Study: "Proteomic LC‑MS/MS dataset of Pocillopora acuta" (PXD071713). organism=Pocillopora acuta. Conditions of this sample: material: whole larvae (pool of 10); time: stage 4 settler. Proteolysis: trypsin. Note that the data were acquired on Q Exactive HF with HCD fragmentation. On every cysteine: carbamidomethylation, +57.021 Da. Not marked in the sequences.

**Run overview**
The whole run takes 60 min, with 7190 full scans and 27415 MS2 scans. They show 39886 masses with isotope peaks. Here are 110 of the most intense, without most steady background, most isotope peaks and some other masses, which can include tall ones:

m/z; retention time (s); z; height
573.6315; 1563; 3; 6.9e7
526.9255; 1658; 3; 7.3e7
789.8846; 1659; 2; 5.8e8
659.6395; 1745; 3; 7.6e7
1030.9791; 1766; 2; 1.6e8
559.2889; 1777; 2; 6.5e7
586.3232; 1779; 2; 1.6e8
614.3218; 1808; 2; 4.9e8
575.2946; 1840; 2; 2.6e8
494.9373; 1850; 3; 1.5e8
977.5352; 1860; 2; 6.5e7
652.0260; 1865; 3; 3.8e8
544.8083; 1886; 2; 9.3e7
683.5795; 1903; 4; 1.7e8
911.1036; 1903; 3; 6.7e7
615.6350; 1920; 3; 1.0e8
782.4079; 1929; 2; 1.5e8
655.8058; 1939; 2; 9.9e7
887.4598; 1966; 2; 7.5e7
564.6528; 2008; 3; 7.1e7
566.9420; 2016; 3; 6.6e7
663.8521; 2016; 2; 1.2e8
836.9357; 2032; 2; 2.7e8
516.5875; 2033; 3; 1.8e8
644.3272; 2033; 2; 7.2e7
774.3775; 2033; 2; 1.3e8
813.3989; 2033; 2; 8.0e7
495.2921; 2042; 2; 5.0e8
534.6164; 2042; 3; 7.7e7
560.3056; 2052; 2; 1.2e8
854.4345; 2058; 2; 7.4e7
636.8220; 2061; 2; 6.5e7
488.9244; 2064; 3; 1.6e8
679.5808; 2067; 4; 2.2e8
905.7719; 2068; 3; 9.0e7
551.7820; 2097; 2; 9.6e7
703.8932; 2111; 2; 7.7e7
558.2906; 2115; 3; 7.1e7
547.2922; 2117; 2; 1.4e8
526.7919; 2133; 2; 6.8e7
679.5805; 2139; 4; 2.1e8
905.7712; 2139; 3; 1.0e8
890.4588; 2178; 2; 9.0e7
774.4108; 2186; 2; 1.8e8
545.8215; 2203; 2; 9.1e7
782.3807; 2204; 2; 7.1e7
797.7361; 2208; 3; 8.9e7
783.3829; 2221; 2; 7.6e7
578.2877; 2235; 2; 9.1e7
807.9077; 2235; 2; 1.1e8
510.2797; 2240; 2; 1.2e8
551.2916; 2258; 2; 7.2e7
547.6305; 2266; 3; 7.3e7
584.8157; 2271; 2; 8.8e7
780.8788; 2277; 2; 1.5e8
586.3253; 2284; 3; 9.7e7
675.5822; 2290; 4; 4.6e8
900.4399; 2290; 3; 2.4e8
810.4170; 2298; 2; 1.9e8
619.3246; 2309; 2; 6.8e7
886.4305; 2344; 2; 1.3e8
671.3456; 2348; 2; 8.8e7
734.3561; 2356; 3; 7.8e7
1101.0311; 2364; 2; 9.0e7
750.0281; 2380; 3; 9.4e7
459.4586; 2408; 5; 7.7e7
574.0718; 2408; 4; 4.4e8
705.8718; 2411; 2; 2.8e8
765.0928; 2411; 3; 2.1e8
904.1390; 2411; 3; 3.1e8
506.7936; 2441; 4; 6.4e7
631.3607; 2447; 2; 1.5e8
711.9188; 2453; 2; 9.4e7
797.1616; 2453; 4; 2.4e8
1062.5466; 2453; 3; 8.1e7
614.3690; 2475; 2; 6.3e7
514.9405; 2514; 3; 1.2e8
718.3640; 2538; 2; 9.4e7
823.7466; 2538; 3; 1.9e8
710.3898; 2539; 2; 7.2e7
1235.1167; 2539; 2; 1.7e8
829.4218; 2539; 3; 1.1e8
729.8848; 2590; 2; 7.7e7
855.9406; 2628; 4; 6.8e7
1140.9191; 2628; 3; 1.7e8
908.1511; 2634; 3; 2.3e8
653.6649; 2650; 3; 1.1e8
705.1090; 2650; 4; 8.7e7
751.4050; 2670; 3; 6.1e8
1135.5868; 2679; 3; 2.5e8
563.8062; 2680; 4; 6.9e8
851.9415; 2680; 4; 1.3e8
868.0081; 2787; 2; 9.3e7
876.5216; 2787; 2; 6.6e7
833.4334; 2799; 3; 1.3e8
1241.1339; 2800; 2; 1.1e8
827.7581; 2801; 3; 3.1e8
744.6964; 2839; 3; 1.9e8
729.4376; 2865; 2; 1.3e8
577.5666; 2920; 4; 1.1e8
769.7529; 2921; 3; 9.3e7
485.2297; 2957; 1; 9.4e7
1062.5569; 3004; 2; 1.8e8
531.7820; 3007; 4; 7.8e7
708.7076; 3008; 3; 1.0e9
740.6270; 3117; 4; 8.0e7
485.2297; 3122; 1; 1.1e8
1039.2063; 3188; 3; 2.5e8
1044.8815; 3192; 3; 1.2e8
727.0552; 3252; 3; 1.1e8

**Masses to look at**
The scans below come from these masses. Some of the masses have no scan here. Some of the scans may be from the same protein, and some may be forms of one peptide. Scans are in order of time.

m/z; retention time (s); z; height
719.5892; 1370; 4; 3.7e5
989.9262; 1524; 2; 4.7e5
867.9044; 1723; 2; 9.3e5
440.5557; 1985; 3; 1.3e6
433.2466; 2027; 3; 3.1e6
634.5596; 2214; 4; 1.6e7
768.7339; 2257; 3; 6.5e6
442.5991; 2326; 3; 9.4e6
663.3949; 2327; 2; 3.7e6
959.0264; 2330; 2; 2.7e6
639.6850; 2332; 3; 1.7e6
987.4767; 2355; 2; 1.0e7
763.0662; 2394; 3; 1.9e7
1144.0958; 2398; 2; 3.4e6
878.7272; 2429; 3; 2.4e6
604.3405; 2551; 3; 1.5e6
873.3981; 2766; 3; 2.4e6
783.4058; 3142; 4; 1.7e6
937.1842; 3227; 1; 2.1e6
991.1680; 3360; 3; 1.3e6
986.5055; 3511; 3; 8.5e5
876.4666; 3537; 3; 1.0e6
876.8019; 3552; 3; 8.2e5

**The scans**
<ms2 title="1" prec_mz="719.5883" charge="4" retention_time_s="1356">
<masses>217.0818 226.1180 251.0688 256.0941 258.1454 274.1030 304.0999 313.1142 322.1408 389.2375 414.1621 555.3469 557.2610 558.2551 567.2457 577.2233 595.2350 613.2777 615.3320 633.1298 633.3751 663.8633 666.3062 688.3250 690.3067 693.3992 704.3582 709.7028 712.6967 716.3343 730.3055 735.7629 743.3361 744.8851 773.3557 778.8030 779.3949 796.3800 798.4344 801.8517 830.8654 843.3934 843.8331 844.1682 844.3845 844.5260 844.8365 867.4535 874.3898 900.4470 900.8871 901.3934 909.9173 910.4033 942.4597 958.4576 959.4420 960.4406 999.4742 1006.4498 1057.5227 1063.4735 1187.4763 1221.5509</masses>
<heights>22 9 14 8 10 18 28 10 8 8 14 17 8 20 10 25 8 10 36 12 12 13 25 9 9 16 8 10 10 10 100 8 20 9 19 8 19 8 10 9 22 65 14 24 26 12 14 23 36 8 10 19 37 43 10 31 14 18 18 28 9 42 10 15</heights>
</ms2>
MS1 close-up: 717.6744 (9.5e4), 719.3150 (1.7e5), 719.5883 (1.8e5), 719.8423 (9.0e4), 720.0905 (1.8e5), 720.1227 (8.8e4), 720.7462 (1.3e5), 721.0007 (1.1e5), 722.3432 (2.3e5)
Fragment annotation:
- 258.15: y2-H2O
- 274.10: internal ASD
- 389.24: y3
- 555.35: b5
- 615.33: y5
- 716.33: y13++
- 773.36: y14++
- 798.43: b7
- 830.87: y15++
- 874.39: y16++
- 900.89: y17-H2O++
- 901.39: y17-NH3++
- 909.92: y17++
- 910.40: b25+++
- 958.46: b8
- 959.44: y18++
- 1057.52: b9
Possible peptides:
- KIEALQDCVASDNGTNDSARDPELEK: 90%

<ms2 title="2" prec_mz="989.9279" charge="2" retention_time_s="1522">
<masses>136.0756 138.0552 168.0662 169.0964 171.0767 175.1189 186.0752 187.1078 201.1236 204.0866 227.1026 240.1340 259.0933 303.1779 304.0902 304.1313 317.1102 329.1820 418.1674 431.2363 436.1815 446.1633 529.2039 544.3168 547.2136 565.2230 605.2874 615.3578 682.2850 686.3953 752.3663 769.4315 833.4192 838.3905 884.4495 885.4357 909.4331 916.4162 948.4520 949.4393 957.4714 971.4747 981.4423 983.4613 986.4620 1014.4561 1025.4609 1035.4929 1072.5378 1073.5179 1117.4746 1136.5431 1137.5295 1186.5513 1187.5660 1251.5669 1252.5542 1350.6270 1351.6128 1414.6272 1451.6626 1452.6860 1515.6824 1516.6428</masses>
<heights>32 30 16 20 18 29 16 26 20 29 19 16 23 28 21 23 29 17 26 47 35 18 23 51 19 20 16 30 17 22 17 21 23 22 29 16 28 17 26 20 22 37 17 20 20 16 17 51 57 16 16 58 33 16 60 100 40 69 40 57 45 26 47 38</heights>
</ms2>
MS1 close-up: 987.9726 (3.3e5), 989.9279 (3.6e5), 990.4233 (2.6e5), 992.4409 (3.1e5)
Fragment annotation:
- 136.08: Y immonium
- 175.12: y1
- 303.18: y2
- 317.11: b4
- 431.24: y3
- 446.16: b5-H2O
- 544.32: y4
- 547.21: b6-H2O
- 565.22: b6
- 615.36: y5
- 686.40: y6
- 769.43: y7-CH4SO
- 833.42: y7
- 948.45: y8
- 1035.49: y9
- 1072.54: y10-CH4SO
- 1136.54: y10
- 1187.57: y11-CH4SO
- 1251.57: y11
- 1350.63: y12-CH4SO
- 1414.63: y12
- 1515.68: y13
Possible peptides:
- SDGGFTYDTSDM[+15.9949]AALQQR: 99%

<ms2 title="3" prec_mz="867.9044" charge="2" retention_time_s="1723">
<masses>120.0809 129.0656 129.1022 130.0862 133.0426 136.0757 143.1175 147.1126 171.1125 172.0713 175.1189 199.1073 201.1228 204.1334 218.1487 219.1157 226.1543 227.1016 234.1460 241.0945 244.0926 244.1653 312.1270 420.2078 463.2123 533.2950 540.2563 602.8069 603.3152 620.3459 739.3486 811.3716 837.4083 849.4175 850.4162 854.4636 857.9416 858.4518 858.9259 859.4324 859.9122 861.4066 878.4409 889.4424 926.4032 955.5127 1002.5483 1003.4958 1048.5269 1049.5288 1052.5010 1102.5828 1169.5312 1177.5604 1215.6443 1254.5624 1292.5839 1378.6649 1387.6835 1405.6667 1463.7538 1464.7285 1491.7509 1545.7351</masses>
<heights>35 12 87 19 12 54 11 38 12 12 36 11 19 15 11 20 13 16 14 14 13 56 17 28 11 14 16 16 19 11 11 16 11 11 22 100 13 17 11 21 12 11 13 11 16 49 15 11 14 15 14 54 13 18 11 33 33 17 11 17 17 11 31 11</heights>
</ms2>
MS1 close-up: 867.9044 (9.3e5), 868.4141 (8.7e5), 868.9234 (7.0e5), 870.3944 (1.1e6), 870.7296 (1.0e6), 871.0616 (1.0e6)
Fragment annotation:
- 129.10: y1-H2O
- 130.09: y1-NH3
- 147.11: y1
- 172.07: b2
- 204.13: y2
- 241.09: b3-H2O
- 312.13: b4-H2O
- 420.21: y4
- 533.30: y5
- 1177.56: y11
- 1292.58: y12
- 1405.67: y13
- 1545.74: y15-H2O
Possible peptides:
- GNSALDEDDATLLSEGK: 99%

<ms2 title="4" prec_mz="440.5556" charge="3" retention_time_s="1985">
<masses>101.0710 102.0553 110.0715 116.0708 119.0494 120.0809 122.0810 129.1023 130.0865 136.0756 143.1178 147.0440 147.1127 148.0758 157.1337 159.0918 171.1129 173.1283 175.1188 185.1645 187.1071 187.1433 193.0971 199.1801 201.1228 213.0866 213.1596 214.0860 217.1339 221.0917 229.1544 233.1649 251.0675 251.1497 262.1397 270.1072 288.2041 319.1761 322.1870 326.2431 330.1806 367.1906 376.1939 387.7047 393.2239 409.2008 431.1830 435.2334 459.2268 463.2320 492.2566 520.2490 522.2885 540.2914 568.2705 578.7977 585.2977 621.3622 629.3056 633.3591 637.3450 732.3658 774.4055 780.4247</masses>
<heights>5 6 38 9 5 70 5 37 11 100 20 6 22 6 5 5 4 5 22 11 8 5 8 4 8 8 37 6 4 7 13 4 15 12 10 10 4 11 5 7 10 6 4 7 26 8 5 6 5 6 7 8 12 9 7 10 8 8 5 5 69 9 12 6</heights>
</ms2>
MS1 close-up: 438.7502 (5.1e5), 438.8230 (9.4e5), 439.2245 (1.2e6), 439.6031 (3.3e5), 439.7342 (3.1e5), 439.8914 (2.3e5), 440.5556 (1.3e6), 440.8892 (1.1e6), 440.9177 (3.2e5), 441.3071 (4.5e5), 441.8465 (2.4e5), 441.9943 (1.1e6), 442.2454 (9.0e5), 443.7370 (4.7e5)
Fragment annotation:
- 110.07: H immonium
- 120.08: F immonium
- 136.08: Y immonium
- 175.12: y1
- 193.10: a2
- 213.09: internal PD
- 221.09: b2
- 251.15: internal LH
- 262.14: y4-NH3++
- 270.11: internal GPD
- 319.18: y5++
- 322.19: y2
- 376.19: y3-NH3
- 387.70: y6++
- 393.22: y3
- 463.23: internal PDLH
- 540.29: y4
- 578.80: y10++
- 637.35: y5
- 774.41: y6
Possible peptides:
- YGPDLHPFAFR: 99%

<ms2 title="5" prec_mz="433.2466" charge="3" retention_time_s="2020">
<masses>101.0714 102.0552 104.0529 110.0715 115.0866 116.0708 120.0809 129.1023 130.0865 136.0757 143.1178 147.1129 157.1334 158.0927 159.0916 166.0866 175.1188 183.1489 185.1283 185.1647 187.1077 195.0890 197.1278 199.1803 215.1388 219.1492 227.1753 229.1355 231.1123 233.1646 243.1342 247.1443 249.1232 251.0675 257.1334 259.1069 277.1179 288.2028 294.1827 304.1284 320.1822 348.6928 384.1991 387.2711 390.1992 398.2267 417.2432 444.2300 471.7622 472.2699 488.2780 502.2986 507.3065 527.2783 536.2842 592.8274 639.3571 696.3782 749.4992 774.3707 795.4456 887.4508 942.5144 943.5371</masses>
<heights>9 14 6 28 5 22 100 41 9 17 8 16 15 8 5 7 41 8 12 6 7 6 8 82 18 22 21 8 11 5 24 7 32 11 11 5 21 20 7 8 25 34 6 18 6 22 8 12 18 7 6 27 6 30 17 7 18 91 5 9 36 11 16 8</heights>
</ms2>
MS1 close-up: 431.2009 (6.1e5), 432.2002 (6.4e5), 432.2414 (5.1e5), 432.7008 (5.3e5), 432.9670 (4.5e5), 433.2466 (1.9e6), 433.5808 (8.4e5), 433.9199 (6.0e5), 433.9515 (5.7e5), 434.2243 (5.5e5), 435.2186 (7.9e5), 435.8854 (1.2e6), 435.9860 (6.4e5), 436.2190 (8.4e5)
Fragment annotation:
- 102.06: E immonium
- 110.07: H immonium
- 120.08: F immonium
- 158.09: y1-NH3
- 175.12: y1
- 195.09: internal GH
- 199.18: a2
- 215.14: internal LE-CO
- 219.15: internal FV-CO
- 227.18: b2
- 243.13: internal LE
- 247.14: internal FV
- 249.12: internal EF-CO
- 259.11: internal EF-H2O
- 277.12: internal EF
- 288.20: y2
- 320.18: y5++
- 348.69: y6++
- 387.27: y3
- 390.20: internal LEF
- 398.23: y7++
- 471.76: y8++
- 502.30: y4
- 527.28: y9-H2O++
- 536.28: y9++
- 592.83: y10++
- 639.36: y5
- 696.38: y6
- 795.45: y7
- 942.51: y8
Possible peptides:
- LLEFVGHDVLR: 99%

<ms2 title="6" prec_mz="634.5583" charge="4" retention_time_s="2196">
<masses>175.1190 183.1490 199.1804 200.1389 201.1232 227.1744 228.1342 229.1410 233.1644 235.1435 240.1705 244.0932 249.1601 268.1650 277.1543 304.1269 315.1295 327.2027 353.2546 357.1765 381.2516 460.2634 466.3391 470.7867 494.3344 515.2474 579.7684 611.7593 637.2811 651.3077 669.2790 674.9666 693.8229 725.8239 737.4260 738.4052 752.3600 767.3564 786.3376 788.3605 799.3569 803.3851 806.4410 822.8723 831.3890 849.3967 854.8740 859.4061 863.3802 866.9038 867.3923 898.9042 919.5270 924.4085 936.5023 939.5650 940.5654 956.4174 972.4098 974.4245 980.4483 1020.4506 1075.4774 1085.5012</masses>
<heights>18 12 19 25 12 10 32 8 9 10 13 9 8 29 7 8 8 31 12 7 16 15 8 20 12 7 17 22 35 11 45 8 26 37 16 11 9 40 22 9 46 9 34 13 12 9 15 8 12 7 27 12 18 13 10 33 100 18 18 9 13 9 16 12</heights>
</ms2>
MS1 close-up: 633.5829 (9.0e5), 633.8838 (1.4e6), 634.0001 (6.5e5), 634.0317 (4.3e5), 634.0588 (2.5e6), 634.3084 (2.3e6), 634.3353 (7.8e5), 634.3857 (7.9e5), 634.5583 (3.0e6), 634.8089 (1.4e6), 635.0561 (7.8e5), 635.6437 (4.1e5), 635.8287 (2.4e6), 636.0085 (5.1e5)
Fragment annotation:
- 277.15: y2-NH3
- 357.18: y6-H2O++
- 786.34: b7
- 788.36: y7
- 859.41: y8
- 866.90: y15-NH3++
- 956.42: y9-H2O
- 972.41: b8
- 974.42: y9
- 1075.48: y10
- 1085.50: b9
Possible peptides:
- VRDENGDWLIYVTDAGQGDHFK: 90%
Looks chimeric with: GPILLQDAQFLDEM[+15.9949]SHFDRER [z=4] - y1 175.12, b3 268.17, b4 381.25, y3 460.26, b5 494.33

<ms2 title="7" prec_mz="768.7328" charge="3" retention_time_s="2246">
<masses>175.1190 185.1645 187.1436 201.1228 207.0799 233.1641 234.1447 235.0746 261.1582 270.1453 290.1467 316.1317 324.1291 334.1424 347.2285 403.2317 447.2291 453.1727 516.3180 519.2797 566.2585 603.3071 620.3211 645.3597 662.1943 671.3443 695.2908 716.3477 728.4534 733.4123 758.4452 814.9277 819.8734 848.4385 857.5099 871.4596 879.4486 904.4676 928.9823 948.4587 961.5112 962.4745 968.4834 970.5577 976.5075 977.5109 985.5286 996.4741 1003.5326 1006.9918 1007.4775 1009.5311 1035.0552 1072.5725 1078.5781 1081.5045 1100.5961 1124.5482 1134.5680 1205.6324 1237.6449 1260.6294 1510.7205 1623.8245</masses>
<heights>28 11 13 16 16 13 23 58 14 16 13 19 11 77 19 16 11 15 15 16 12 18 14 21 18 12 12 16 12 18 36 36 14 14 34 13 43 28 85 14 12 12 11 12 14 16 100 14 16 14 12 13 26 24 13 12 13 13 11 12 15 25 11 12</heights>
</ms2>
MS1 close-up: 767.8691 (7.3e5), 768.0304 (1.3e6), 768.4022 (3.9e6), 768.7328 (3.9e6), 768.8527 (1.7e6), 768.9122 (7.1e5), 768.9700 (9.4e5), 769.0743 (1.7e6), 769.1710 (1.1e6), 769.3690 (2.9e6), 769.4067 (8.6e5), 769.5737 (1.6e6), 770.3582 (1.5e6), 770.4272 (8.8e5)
Fragment annotation:
- 201.12: internal LS
- 207.08: a2
- 234.14: y2
- 235.07: b2
- 270.15: b3-CH4SO
- 316.13: b3-H2O
- 334.14: b3
- 347.23: y3
- 447.23: b4
- 519.28: y5
- 603.31: y6-NH3
- 620.32: y6
- 733.41: y7
- 814.93: y15++
- 848.44: y8
- 879.45: y16++
- 928.98: y17++
- 961.51: y9
- 968.48: b9-NH3
- 976.51: y18-H2O++
- 985.53: b9
- 1035.06: y19++
- 1078.58: y20++
Possible peptides:
- M[+15.9949]SVIVEGRPDIELDLTGDLSK with an M+1 precursor: 99%

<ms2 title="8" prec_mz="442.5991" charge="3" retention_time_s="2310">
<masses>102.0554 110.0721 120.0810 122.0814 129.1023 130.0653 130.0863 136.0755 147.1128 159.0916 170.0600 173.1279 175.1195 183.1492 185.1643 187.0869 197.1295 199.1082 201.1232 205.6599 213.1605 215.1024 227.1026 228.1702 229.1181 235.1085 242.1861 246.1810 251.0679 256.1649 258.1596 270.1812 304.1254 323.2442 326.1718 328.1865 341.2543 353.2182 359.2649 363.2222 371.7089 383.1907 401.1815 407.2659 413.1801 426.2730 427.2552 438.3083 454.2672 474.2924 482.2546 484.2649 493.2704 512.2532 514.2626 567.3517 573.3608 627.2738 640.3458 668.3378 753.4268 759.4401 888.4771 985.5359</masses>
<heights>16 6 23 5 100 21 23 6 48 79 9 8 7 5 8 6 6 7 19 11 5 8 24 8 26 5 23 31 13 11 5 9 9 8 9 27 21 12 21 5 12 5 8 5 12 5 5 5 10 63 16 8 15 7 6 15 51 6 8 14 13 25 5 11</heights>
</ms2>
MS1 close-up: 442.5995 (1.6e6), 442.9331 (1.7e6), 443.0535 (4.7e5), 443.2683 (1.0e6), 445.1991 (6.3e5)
Fragment annotation:
- 102.06: E immonium
- 129.10: y1-H2O
- 130.09: y1-NH3
- 147.11: y1
- 159.09: W immonium
- 185.16: internal LV-CO
- 197.13: internal VP
- 199.11: internal PE-CO
- 201.12: internal DL-CO
- 213.16: internal LV
- 215.10: internal VD
- 227.10: internal PE
- 228.17: y2-H2O
- 229.12: internal DL
- 242.19: b2
- 246.18: y2
- 323.24: b3-H2O
- 326.17: internal VPE
- 328.19: internal VDL
- 341.25: b3
- 359.26: y3
- 371.71: y6-NH3++
- 401.18: internal WVD
- 413.18: internal PEW
- 427.26: internal VDLV
- 438.31: b4
- 454.27: internal KVPE
- 474.29: y4
- 484.26: b8++
- 493.27: y8++
- 512.25: internal VPEW
- 514.26: internal WVDL
- 567.35: b5
- 573.36: y5
- 627.27: internal PEWVD
- 753.43: b6
- 759.44: y6
- 888.48: y7
- 985.54: y8
Possible peptides:
- LKVPEWVDLVK: 99%

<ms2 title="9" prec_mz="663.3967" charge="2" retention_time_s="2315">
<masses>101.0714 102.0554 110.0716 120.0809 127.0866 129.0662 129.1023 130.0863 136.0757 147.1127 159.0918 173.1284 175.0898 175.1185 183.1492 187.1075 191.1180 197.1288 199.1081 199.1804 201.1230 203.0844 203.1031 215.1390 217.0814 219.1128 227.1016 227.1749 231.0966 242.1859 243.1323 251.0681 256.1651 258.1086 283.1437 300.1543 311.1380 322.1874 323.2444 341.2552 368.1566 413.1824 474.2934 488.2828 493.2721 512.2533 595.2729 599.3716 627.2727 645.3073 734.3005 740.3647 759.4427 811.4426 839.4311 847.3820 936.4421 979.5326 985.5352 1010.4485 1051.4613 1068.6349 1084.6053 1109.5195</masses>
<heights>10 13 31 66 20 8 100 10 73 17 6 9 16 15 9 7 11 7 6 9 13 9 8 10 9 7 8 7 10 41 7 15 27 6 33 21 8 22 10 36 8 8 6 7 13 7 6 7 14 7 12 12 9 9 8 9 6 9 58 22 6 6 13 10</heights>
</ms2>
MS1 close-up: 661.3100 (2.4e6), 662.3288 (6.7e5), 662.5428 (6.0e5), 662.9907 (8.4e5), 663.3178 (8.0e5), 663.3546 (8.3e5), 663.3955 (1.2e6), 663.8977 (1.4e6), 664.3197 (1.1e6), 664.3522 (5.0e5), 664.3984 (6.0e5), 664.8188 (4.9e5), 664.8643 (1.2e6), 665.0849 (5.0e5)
The same neutral mass as scan 8, in a different charge state and at about the same time. The peaks in common include scan 8's b2, b3, y1, y4, y6, y8 and y8++.
Fragment annotation:
- 102.06: E immonium
- 129.10: y1-H2O
- 130.09: y1-NH3
- 147.11: y1
- 159.09: W immonium
- 242.19: b2
- 323.24: b3-H2O
- 341.26: b3
- 413.18: internal PEW
- 474.29: y4
- 493.27: y8++
- 512.25: internal VPEW
- 740.36: internal PEWVDL
- 759.44: y6
- 985.54: y8
- 1084.61: y9
Possible peptides:
- LKVPEWVDLVK: 99%

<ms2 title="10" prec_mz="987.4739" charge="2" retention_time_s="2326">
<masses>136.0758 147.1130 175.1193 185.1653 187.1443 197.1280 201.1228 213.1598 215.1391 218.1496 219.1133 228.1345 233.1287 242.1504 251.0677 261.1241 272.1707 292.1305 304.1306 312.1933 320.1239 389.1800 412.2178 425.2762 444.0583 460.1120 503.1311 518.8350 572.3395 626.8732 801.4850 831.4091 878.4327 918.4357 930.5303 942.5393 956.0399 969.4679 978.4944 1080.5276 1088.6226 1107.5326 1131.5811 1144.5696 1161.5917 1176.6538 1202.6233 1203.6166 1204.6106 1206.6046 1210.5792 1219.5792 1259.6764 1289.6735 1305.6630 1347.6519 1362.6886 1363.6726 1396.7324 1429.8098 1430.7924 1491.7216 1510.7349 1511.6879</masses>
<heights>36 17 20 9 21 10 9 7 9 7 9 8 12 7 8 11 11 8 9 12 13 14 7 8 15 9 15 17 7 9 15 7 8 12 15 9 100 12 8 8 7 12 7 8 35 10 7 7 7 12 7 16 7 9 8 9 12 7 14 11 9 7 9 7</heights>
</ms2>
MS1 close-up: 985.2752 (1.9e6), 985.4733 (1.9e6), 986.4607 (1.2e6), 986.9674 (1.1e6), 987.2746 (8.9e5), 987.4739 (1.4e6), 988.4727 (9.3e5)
Fragment annotation:
- 136.08: Y immonium
- 147.11: y1
- 292.13: a3
- 320.12: b3
- 1088.62: y10
- 1362.69: y12
Possible peptides:
- FGDYQCNSAMAINQILK with an M+1 precursor: 60%
- FGDYQCN[+0.9840]SAMAINQILK: 10%
- another sequence or form: 30%
Either deamidation, or the instrument picked a heavier isotope.

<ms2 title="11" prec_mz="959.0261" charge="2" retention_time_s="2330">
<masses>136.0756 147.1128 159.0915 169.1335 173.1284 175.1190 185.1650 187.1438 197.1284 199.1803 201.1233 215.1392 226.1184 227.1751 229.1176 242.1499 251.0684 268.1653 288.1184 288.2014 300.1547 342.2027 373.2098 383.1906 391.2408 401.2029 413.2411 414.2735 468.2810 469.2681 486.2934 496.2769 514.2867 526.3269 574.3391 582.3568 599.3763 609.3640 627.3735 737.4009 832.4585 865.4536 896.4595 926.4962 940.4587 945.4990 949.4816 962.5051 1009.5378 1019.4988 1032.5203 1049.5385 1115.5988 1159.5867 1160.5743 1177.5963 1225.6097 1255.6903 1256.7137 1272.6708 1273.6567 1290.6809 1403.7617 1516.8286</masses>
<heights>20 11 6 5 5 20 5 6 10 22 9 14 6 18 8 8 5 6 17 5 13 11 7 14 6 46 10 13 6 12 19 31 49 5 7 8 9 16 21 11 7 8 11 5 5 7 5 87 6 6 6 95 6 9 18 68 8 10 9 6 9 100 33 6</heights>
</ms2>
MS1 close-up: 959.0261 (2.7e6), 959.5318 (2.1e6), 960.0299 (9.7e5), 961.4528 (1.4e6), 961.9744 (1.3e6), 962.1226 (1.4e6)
Fragment annotation:
- 136.08: Y immonium
- 175.12: y1
- 187.14: a2
- 197.13: b2-H2O
- 199.18: internal LI-CO
- 201.12: internal DL-CO
- 215.14: b2
- 226.12: internal PQ
- 227.18: internal LI
- 229.12: internal DL
- 242.15: internal LQ
- 268.17: b3-H2O
- 288.12: internal TAD
- 288.20: y2
- 300.15: internal ADL
- 342.20: internal DLI
- 373.21: a4
- 383.19: b4-H2O
- 401.20: b4
- 413.24: internal ADLI
- 486.29: a5
- 496.28: b5-H2O
- 514.29: b5
- 599.38: a6
- 609.36: b6-H2O
- 627.37: b6
- 737.40: y6
- 865.45: y7
- 962.51: y8
- 1032.52: y9-NH3
- 1049.54: y9
- 1159.59: y10-H2O
- 1160.57: y10-NH3
- 1177.60: y10
- 1272.67: y11-H2O
- 1273.66: y11-NH3
- 1290.68: y11
- 1403.76: y12
Possible peptides:
- LTADLILQSPQYTNALR: 99%

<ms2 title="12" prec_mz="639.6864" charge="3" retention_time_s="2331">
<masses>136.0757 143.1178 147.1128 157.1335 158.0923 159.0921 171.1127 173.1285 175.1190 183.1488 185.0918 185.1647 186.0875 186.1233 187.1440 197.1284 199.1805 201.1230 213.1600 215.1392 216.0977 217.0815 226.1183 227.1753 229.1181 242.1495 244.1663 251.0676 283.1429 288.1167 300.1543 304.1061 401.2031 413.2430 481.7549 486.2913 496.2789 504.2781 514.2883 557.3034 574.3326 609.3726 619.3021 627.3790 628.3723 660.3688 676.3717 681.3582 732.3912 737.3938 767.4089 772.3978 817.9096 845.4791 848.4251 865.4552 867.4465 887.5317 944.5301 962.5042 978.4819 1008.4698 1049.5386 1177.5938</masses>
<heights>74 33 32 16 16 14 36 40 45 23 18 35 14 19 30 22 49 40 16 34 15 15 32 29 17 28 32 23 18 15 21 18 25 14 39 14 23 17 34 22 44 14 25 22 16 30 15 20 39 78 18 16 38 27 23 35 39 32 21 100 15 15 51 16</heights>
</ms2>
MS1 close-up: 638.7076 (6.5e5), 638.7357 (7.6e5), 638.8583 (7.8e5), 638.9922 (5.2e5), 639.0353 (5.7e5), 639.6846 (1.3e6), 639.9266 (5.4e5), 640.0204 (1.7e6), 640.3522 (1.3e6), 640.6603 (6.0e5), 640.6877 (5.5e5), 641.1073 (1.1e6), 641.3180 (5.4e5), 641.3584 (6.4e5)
The same neutral mass as scan 11, at another charge and at about the same time. Recurring here: scan 11's b5, b6, y1, y6, y7, y8, y9 and y10.
Fragment annotation:
- 136.08: Y immonium
- 158.09: y1-NH3
- 175.12: y1
- 185.09: internal SP
- 186.09: internal NA
- 187.14: a2
- 197.13: b2-H2O
- 199.18: internal LI-CO
- 201.12: internal DL-CO
- 215.14: b2
- 216.10: internal QS
- 226.12: internal PQ
- 227.18: internal LI
- 229.12: internal DL
- 242.15: internal LQ
- 288.12: internal TAD
- 300.15: internal ADL
- 401.20: b4
- 413.24: internal ADLI
- 481.75: y8++
- 486.29: a5
- 496.28: b5-H2O
- 514.29: b5
- 557.30: y5-NH3
- 574.33: y5
- 627.38: b6
- 737.39: y6
- 848.43: y7-NH3
- 865.46: y7
- 962.50: y8
- 1049.54: y9
- 1177.59: y10
Possible peptides:
- LTADLILQSPQYTNALR: 99%

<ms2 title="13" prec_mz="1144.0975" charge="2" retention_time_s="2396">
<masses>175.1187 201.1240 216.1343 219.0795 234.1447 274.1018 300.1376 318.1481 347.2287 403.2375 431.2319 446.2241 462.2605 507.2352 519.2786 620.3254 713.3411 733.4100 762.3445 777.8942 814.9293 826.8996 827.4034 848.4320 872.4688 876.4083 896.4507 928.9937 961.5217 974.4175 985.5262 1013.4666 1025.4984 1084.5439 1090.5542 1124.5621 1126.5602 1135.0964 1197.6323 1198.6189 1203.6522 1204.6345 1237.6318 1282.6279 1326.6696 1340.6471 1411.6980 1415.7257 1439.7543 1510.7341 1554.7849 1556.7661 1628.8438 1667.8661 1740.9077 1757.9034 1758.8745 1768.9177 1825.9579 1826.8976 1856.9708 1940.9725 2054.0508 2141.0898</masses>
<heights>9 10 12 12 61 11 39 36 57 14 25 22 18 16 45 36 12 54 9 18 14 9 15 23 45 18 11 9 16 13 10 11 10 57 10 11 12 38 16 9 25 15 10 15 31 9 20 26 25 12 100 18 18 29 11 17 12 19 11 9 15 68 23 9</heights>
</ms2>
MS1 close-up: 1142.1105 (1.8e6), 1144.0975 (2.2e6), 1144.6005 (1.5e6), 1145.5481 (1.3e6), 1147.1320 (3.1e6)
Fragment annotation:
- 201.12: internal LS
- 216.13: y2-H2O
- 219.08: b2
- 234.14: y2
- 274.10: internal TGD
- 300.14: b3-H2O
- 318.15: b3
- 347.23: y3
- 403.24: a4
- 431.23: b4
- 462.26: y4
- 519.28: y5
- 620.33: y6
- 733.41: y7
- 777.89: b14++
- 814.93: y15++
- 848.43: y8
- 872.47: b8
- 928.99: y17++
- 961.52: y9
- 985.53: y18++
- 1084.54: b10
- 1090.55: y10
- 1135.10: precursor-H2O++
- 1197.63: b11
- 1203.65: y11
- 1326.67: b12
- 1415.73: y13
- 1439.75: b13
- 1554.78: b14
- 1628.84: y15
- 1667.87: b15
- 1757.90: y16
- 1768.92: b16
- 1825.96: b17
- 1856.97: y17
- 1940.97: b18
- 2054.05: b19
- 2141.09: b20
Possible peptides:
- MSVIVEGRPDIELDLTGDLSK: 99%

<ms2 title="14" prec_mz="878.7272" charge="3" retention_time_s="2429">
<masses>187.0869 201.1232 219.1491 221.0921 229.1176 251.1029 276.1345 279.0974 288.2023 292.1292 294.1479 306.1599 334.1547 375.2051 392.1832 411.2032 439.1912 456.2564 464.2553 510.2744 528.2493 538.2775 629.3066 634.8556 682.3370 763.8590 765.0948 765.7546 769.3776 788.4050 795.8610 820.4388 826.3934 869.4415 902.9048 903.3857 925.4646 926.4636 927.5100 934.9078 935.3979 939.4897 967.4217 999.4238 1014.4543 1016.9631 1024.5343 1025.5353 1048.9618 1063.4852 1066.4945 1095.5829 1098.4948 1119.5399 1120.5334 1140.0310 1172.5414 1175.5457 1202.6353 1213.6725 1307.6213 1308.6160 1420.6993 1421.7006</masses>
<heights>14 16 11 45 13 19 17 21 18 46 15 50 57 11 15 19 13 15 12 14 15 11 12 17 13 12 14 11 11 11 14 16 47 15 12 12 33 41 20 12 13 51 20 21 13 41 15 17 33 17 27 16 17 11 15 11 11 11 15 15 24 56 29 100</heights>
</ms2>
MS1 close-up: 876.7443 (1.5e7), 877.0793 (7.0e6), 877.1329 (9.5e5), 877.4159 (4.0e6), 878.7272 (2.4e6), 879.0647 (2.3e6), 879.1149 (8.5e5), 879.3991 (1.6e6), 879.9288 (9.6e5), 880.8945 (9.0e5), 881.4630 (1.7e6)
Fragment annotation:
- 221.09: b2
- 292.13: b3
- 294.15: y2
- 528.25: y4
- 763.86: y13-CH4SO++
- 788.41: y6
- 795.86: y13++
- 902.90: y15-CH4SO++
- 934.91: y15++
- 967.42: y16-CH4SO++
- 999.42: y16++
- 1014.45: y8-H2O
- 1016.96: y17-CH4SO++
- 1048.96: y17++
- 1066.49: y18-CH4SO++
- 1098.49: y18++
Possible peptides:
- YGAFVVEYDGDRTEEDFLSFM[+15.9949]K: 90%

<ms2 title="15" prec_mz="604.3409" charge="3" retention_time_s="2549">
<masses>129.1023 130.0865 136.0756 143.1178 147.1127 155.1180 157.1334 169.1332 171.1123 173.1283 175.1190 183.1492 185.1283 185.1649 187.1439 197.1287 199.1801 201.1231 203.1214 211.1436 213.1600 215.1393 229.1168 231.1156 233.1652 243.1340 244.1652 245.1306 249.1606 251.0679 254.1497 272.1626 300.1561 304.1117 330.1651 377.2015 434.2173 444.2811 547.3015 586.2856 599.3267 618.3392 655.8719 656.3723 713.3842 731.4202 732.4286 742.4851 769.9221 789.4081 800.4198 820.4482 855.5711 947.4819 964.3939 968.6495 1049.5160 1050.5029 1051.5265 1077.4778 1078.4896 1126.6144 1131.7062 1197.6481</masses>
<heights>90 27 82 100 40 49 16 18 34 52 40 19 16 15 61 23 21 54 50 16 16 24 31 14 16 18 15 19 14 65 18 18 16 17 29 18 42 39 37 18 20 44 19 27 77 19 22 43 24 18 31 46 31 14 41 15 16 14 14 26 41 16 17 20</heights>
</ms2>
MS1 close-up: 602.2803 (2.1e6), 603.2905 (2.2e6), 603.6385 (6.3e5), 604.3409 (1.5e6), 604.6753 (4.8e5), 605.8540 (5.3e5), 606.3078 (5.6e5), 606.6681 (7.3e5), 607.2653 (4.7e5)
Fragment annotation:
- 129.10: y1-H2O
- 130.09: y1-NH3
- 136.08: Y immonium
- 147.11: y1
- 203.12: a2
- 231.12: b2
- 444.28: y4
- 742.49: y7
- 855.57: y8
- 968.65: y9
- 1131.71: y10
Possible peptides:
- VMETAFYILGIKPVTK with an M+1 precursor: 90%

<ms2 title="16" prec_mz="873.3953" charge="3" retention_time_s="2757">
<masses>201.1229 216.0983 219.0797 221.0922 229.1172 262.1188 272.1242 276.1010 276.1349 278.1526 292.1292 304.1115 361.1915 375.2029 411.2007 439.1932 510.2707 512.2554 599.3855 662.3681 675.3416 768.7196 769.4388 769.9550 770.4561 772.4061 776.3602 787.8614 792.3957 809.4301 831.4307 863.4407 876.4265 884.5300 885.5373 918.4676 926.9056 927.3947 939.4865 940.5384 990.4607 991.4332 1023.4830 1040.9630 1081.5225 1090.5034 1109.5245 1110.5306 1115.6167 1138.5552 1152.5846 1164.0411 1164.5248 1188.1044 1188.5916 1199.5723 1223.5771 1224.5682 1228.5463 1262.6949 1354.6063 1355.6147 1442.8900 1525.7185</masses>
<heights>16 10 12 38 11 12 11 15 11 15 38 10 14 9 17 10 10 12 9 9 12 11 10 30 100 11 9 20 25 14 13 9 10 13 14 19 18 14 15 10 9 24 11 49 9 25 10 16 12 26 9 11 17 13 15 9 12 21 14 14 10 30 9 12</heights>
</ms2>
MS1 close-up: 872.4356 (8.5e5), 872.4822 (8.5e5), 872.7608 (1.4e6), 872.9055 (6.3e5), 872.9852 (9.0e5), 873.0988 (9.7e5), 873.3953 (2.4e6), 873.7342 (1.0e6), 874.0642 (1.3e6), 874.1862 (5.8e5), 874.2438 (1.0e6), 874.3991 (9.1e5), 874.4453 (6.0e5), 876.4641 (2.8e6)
Against scan 14, the neutral mass is about 16.00 Da lighter. Recurring here: scan 14's b2 and b3. Shifted by that mass, divided by the ion's charge: scan 14's y2 to 278.15, y4 to 512.26, y6 to 772.41, y13++ to 787.86, y15++ to 926.91.
Fragment annotation:
- 221.09: b2
- 276.13: internal GAF
- 278.15: y2
- 292.13: b3
- 375.20: internal GAFV
- 411.20: a4
- 439.19: b4
- 512.26: y4
- 772.41: y6
- 776.36: y19+++
- 787.86: y13++
- 926.91: y15++
- 991.43: y16++
- 1040.96: y17++
- 1090.50: y18++
- 1164.04: y19++
- 1228.55: y10-H2O
- 1354.61: b12-H2O
Possible peptides:
- YGAFVVEYDGDRTEEDFLSFMK: 90%

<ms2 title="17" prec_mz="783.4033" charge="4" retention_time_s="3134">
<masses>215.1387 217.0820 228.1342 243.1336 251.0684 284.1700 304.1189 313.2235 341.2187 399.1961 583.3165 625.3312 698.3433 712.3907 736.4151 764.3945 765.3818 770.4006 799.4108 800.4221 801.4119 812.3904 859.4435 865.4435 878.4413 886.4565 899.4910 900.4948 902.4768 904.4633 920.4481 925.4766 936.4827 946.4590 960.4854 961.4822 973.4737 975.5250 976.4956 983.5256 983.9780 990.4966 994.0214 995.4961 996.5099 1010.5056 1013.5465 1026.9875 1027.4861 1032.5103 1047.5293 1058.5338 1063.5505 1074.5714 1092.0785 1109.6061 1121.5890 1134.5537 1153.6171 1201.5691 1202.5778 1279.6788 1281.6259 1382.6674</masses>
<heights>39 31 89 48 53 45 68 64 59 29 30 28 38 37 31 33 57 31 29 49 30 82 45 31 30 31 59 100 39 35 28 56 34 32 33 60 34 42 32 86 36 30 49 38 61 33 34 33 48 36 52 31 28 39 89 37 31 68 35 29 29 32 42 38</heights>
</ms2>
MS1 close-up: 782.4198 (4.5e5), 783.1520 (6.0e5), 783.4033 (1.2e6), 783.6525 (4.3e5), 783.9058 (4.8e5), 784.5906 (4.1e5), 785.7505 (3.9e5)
Fragment annotation:
- 228.13: b3
- 284.17: y2
- 313.22: a4
- 341.22: b4
- 399.20: y3
- 583.32: y5
- 698.34: y6
- 799.41: b8
- 812.39: y7
- 925.48: y8
- 946.46: b9
- 994.02: y19++
- 996.51: y9
- 1010.51: b20++
- 1092.08: y21++
- 1109.61: y10
- 1279.68: y12
Possible peptides:
- IGGILESEM[+15.9949]PVDEAALHAAVIAINDAIDHK with an M+2 precursor: 90%

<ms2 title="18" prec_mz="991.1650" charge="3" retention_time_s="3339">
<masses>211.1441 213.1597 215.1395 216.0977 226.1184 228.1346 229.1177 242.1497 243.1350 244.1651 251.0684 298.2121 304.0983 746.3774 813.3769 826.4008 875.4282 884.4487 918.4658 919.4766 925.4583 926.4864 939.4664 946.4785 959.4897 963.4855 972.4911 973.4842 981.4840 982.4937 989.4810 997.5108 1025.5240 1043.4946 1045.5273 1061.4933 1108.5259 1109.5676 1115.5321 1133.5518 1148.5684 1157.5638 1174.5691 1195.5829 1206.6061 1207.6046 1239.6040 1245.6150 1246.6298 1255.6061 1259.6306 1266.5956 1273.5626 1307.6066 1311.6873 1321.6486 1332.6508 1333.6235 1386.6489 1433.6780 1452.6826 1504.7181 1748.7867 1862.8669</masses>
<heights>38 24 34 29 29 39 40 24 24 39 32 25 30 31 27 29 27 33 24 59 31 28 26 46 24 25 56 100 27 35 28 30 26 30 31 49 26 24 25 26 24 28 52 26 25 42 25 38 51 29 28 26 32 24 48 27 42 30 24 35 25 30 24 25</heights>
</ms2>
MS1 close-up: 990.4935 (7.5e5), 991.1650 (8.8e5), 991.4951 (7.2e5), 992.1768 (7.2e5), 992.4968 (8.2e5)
Fragment annotation:
- 298.21: b3
- 746.38: y6
- 875.43: y7
- 884.45: b8
- 946.48: y8
- 1043.49: y9-H2O
- 1061.49: y9
- 1157.56: y10-NH3
- 1174.57: y10
- 1245.62: y11
- 1255.61: y23-NH3++
- 1332.65: y12
- 1433.68: y13
- 1504.72: y14
- 1748.79: y16
Possible peptides:
- ALLM[+15.9949]NPDILLLDEATSALDAESEHFVK: 90%

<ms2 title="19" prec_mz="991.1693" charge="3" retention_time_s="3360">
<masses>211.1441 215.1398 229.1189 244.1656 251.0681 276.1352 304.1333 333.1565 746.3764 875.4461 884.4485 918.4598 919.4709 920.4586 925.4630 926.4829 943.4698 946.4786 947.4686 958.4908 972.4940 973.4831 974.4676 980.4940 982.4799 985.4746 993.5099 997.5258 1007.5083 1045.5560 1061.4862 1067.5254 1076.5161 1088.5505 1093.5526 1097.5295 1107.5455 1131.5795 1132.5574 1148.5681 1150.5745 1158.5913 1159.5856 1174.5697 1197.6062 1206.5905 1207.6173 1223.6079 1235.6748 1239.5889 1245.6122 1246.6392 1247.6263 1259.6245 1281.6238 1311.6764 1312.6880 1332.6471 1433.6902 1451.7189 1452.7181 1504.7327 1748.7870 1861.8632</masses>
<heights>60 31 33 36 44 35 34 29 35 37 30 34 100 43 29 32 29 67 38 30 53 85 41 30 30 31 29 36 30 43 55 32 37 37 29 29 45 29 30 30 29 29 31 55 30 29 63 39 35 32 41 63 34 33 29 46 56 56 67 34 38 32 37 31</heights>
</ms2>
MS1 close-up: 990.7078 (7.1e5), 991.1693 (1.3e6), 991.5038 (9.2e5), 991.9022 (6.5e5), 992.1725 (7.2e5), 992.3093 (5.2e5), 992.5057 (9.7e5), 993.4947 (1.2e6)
The same precursor as scan 18 and at about the same time. Recurring here: that scan's y8, y9, y10, y11, y12, y13, y14 and y16.
Fragment annotation:
- 746.38: y6
- 884.45: b8
- 946.48: y8
- 980.49: b9-NH3
- 997.53: b9
- 1061.49: y9
- 1158.59: y21++
- 1174.57: y10
- 1245.61: y11
- 1281.62: b24-NH3++
- 1332.65: y12
- 1433.69: y13
- 1504.73: y14
- 1748.79: y16
- 1861.86: y17
Possible peptides:
- ALLM[+15.9949]NPDILLLDEATSALDAESEHFVK: 99%

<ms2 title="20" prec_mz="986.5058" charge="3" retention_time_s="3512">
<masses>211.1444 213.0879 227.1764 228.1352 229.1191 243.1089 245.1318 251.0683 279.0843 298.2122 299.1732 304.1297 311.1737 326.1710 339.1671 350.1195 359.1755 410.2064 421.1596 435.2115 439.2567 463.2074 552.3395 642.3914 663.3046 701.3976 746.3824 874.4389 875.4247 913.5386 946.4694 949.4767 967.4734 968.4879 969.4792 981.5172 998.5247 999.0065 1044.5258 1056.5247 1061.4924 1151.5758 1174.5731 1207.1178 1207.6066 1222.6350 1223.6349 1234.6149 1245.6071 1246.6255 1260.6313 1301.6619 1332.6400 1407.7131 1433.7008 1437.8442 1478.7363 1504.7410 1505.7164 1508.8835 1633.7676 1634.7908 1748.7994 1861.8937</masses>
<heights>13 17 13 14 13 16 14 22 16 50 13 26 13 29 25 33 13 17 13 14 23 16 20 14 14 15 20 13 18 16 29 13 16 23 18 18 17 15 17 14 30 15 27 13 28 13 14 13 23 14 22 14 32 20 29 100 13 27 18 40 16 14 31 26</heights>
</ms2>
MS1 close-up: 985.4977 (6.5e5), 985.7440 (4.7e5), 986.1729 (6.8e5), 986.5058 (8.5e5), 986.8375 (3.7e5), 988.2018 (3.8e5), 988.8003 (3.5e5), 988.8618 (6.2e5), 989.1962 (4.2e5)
Fragment annotation:
- 298.21: b3
- 326.17: internal PDI
- 359.18: internal LMN
- 439.26: internal PDIL
- 552.34: internal PDILL
- 746.38: y6
- 875.42: y7
- 946.47: y8
- 1044.53: y19++
- 1061.49: y9
- 1174.57: y10
- 1207.12: y22++
- 1245.61: y11
- 1332.64: y12
- 1433.70: y13
- 1504.74: y14
- 1633.77: y15
- 1748.80: y16
- 1861.89: y17
Possible peptides:
- ALLMNPDILLLDEATSALDAESEHFVK with an M+2 precursor: 90%
- ALLMN[+0.9840]PDILLLDEATSALDAESEHFVK with an M+1 precursor: 10%
Either deamidation, or the instrument picked a heavier isotope.

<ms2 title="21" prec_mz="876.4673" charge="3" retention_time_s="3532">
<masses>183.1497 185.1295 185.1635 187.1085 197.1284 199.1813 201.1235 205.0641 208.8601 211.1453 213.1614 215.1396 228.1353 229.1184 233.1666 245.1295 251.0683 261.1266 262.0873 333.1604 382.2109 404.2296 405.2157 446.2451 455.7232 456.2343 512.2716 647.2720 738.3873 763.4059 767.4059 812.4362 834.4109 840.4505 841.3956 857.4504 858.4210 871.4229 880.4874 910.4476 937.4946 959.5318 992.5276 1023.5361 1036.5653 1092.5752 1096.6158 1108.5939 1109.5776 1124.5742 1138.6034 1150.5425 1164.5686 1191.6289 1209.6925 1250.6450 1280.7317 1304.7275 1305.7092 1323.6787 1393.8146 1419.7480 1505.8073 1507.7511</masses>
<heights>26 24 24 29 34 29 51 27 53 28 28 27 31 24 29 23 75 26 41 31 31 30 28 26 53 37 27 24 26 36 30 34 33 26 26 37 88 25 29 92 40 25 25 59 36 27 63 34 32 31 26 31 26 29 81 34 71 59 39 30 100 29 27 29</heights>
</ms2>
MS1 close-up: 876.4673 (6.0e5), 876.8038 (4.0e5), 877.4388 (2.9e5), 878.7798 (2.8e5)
Fragment annotation:
- 382.21: b7++
- 404.23: y3
- 455.72: b8++
- 512.27: b9++
- 763.41: b7
- 767.41: y6
- 880.49: y7
- 910.45: b8
- 959.53: b9-CH4SO
- 1023.54: b9
- 1096.62: y19++
- 1108.59: y9
- 1191.63: b11-H2O
- 1304.73: y11
- 1323.68: b12
- 1505.81: y13
Possible peptides:
- HSPNTILM[+15.9949]IVSNPVDILTYVAWK: 90%

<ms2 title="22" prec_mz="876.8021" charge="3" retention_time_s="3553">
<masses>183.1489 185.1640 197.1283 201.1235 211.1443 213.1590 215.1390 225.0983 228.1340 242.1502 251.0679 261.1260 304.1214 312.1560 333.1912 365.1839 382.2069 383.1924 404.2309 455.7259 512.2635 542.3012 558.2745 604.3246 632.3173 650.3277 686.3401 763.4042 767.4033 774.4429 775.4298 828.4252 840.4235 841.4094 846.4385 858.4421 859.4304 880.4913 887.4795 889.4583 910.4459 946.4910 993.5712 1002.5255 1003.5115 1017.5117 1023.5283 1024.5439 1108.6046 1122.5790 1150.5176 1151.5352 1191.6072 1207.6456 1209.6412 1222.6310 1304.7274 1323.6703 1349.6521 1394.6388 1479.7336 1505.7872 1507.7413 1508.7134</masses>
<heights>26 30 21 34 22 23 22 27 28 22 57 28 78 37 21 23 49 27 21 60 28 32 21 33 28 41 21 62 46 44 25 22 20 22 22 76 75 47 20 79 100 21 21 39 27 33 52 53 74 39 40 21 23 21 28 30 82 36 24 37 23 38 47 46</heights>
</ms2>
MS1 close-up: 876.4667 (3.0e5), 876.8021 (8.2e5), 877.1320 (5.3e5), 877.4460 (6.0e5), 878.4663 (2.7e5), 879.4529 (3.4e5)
Fragment annotation:
- 225.10: b2
- 312.16: internal PVD
- 333.19: y2
- 382.21: b7++
- 404.23: y3
- 455.73: b8++
- 512.26: b9++
- 632.32: b6-H2O
- 650.33: b6
- 763.40: b7
- 767.40: y6
- 880.49: y7
- 910.45: b8
- 993.57: y8
- 1023.53: b9
- 1108.60: y9
- 1122.58: b10
- 1191.61: b11-H2O
- 1209.64: b11
- 1304.73: y11
- 1323.67: b12
- 1505.79: y13
Possible peptides:
- HSPNTILM[+15.9949]IVSNPVDILTYVAWK with an M+1 precursor: 99%

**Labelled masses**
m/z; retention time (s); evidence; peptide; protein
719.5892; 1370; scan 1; KIEALQDCVASDNGTNDSARDPELEK; Arginine--tRNA ligase, cytoplasmic (A0AAU9WTU9)
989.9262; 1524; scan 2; SDGGFTYDTSDM[+15.9949]AALQQR; Arginine--tRNA ligase, cytoplasmic (A0AAU9WTU9)
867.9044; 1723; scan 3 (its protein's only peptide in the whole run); GNSALDEDDATLLSEGK; Fibronectin type-III domain-containing protein (A0AAU9W8P1) (rests on one peptide)
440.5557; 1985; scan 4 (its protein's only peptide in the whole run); YGPDLHPFAFR; Peptidylglycine monooxygenase (A0A3M6TVA5) (rests on one peptide)
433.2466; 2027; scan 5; LLEFVGHDVLR; Arginine--tRNA ligase, cytoplasmic (A0AAU9WTU9)
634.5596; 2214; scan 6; VRDENGDWLIYVTDAGQGDHFK; a variant or close relative of Arginine--tRNA ligase, cytoplasmic (A0AAU9WTU9)
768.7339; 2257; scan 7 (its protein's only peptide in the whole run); M[+15.9949]SVIVEGRPDIELDLTGDLSK with an M+1 precursor; Rho GDP-dissociation inhibitor 3 (A0A3M6TY20) (rests on one peptide)
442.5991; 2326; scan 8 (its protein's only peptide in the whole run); LKVPEWVDLVK; 40S ribosomal protein S19 (A0A3M6V4U8) (rests on one peptide)
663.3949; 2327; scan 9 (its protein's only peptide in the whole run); LKVPEWVDLVK; 40S ribosomal protein S19 (A0A3M6V4U8) (rests on one peptide)
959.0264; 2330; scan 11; LTADLILQSPQYTNALR; U2A'/phosphoprotein 32 family A C-terminal domain-containing protein (A0AAU9WJB1)
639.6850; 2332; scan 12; LTADLILQSPQYTNALR; U2A'/phosphoprotein 32 family A C-terminal domain-containing protein (A0AAU9WJB1)
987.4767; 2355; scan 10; FGDYQCNSAMAINQILK with an M+1 precursor (uncertain); Arginine--tRNA ligase, cytoplasmic (A0AAU9WTU9), if the peptide is right
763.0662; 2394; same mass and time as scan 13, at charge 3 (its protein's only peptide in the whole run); MSVIVEGRPDIELDLTGDLSK; Rho GDP-dissociation inhibitor 3 (A0A3M6TY20) (rests on one peptide)
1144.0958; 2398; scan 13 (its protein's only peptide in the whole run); MSVIVEGRPDIELDLTGDLSK; Rho GDP-dissociation inhibitor 3 (A0A3M6TY20) (rests on one peptide)
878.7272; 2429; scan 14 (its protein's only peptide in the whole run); YGAFVVEYDGDRTEEDFLSFM[+15.9949]K; Thioredoxin domain-containing protein (A0A3M6TLX3) (rests on one peptide)
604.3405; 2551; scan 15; VMETAFYILGIKPVTK with an M+1 precursor; Arginine--tRNA ligase, cytoplasmic (A0AAU9WTU9)
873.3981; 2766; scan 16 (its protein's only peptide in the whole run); YGAFVVEYDGDRTEEDFLSFMK; Thioredoxin domain-containing protein (A0A3M6TLX3) (rests on one peptide)
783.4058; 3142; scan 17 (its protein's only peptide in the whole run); IGGILESEM[+15.9949]PVDEAALHAAVIAINDAIDHK with an M+2 precursor; Ras GTPase-activating-like protein IQGAP1 (A0A3M6UPA7) (rests on one peptide)
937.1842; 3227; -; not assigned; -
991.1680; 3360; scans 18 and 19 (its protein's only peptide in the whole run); ALLM[+15.9949]NPDILLLDEATSALDAESEHFVK; ABC transporter domain-containing protein (A0A3M6U4C5) (rests on one peptide)
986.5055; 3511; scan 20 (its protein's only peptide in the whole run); ALLMNPDILLLDEATSALDAESEHFVK with an M+2 precursor; ABC transporter domain-containing protein (A0A3M6U4C5) (rests on one peptide)
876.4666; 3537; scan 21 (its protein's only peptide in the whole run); HSPNTILM[+15.9949]IVSNPVDILTYVAWK; L-lactate dehydrogenase (A0A3M6UII9) (rests on one peptide)
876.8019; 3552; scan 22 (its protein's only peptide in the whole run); HSPNTILM[+15.9949]IVSNPVDILTYVAWK with an M+1 precursor; L-lactate dehydrogenase (A0A3M6UII9) (rests on one peptide)

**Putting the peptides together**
- Scans 1, 2, 5, 6 and 15: 5 peptides of Arginine--tRNA ligase, cytoplasmic (PMEA_00012095, A0AAU9WTU9, Pocillopora meandrina) or of its close relatives. Scan 10 may belong here too.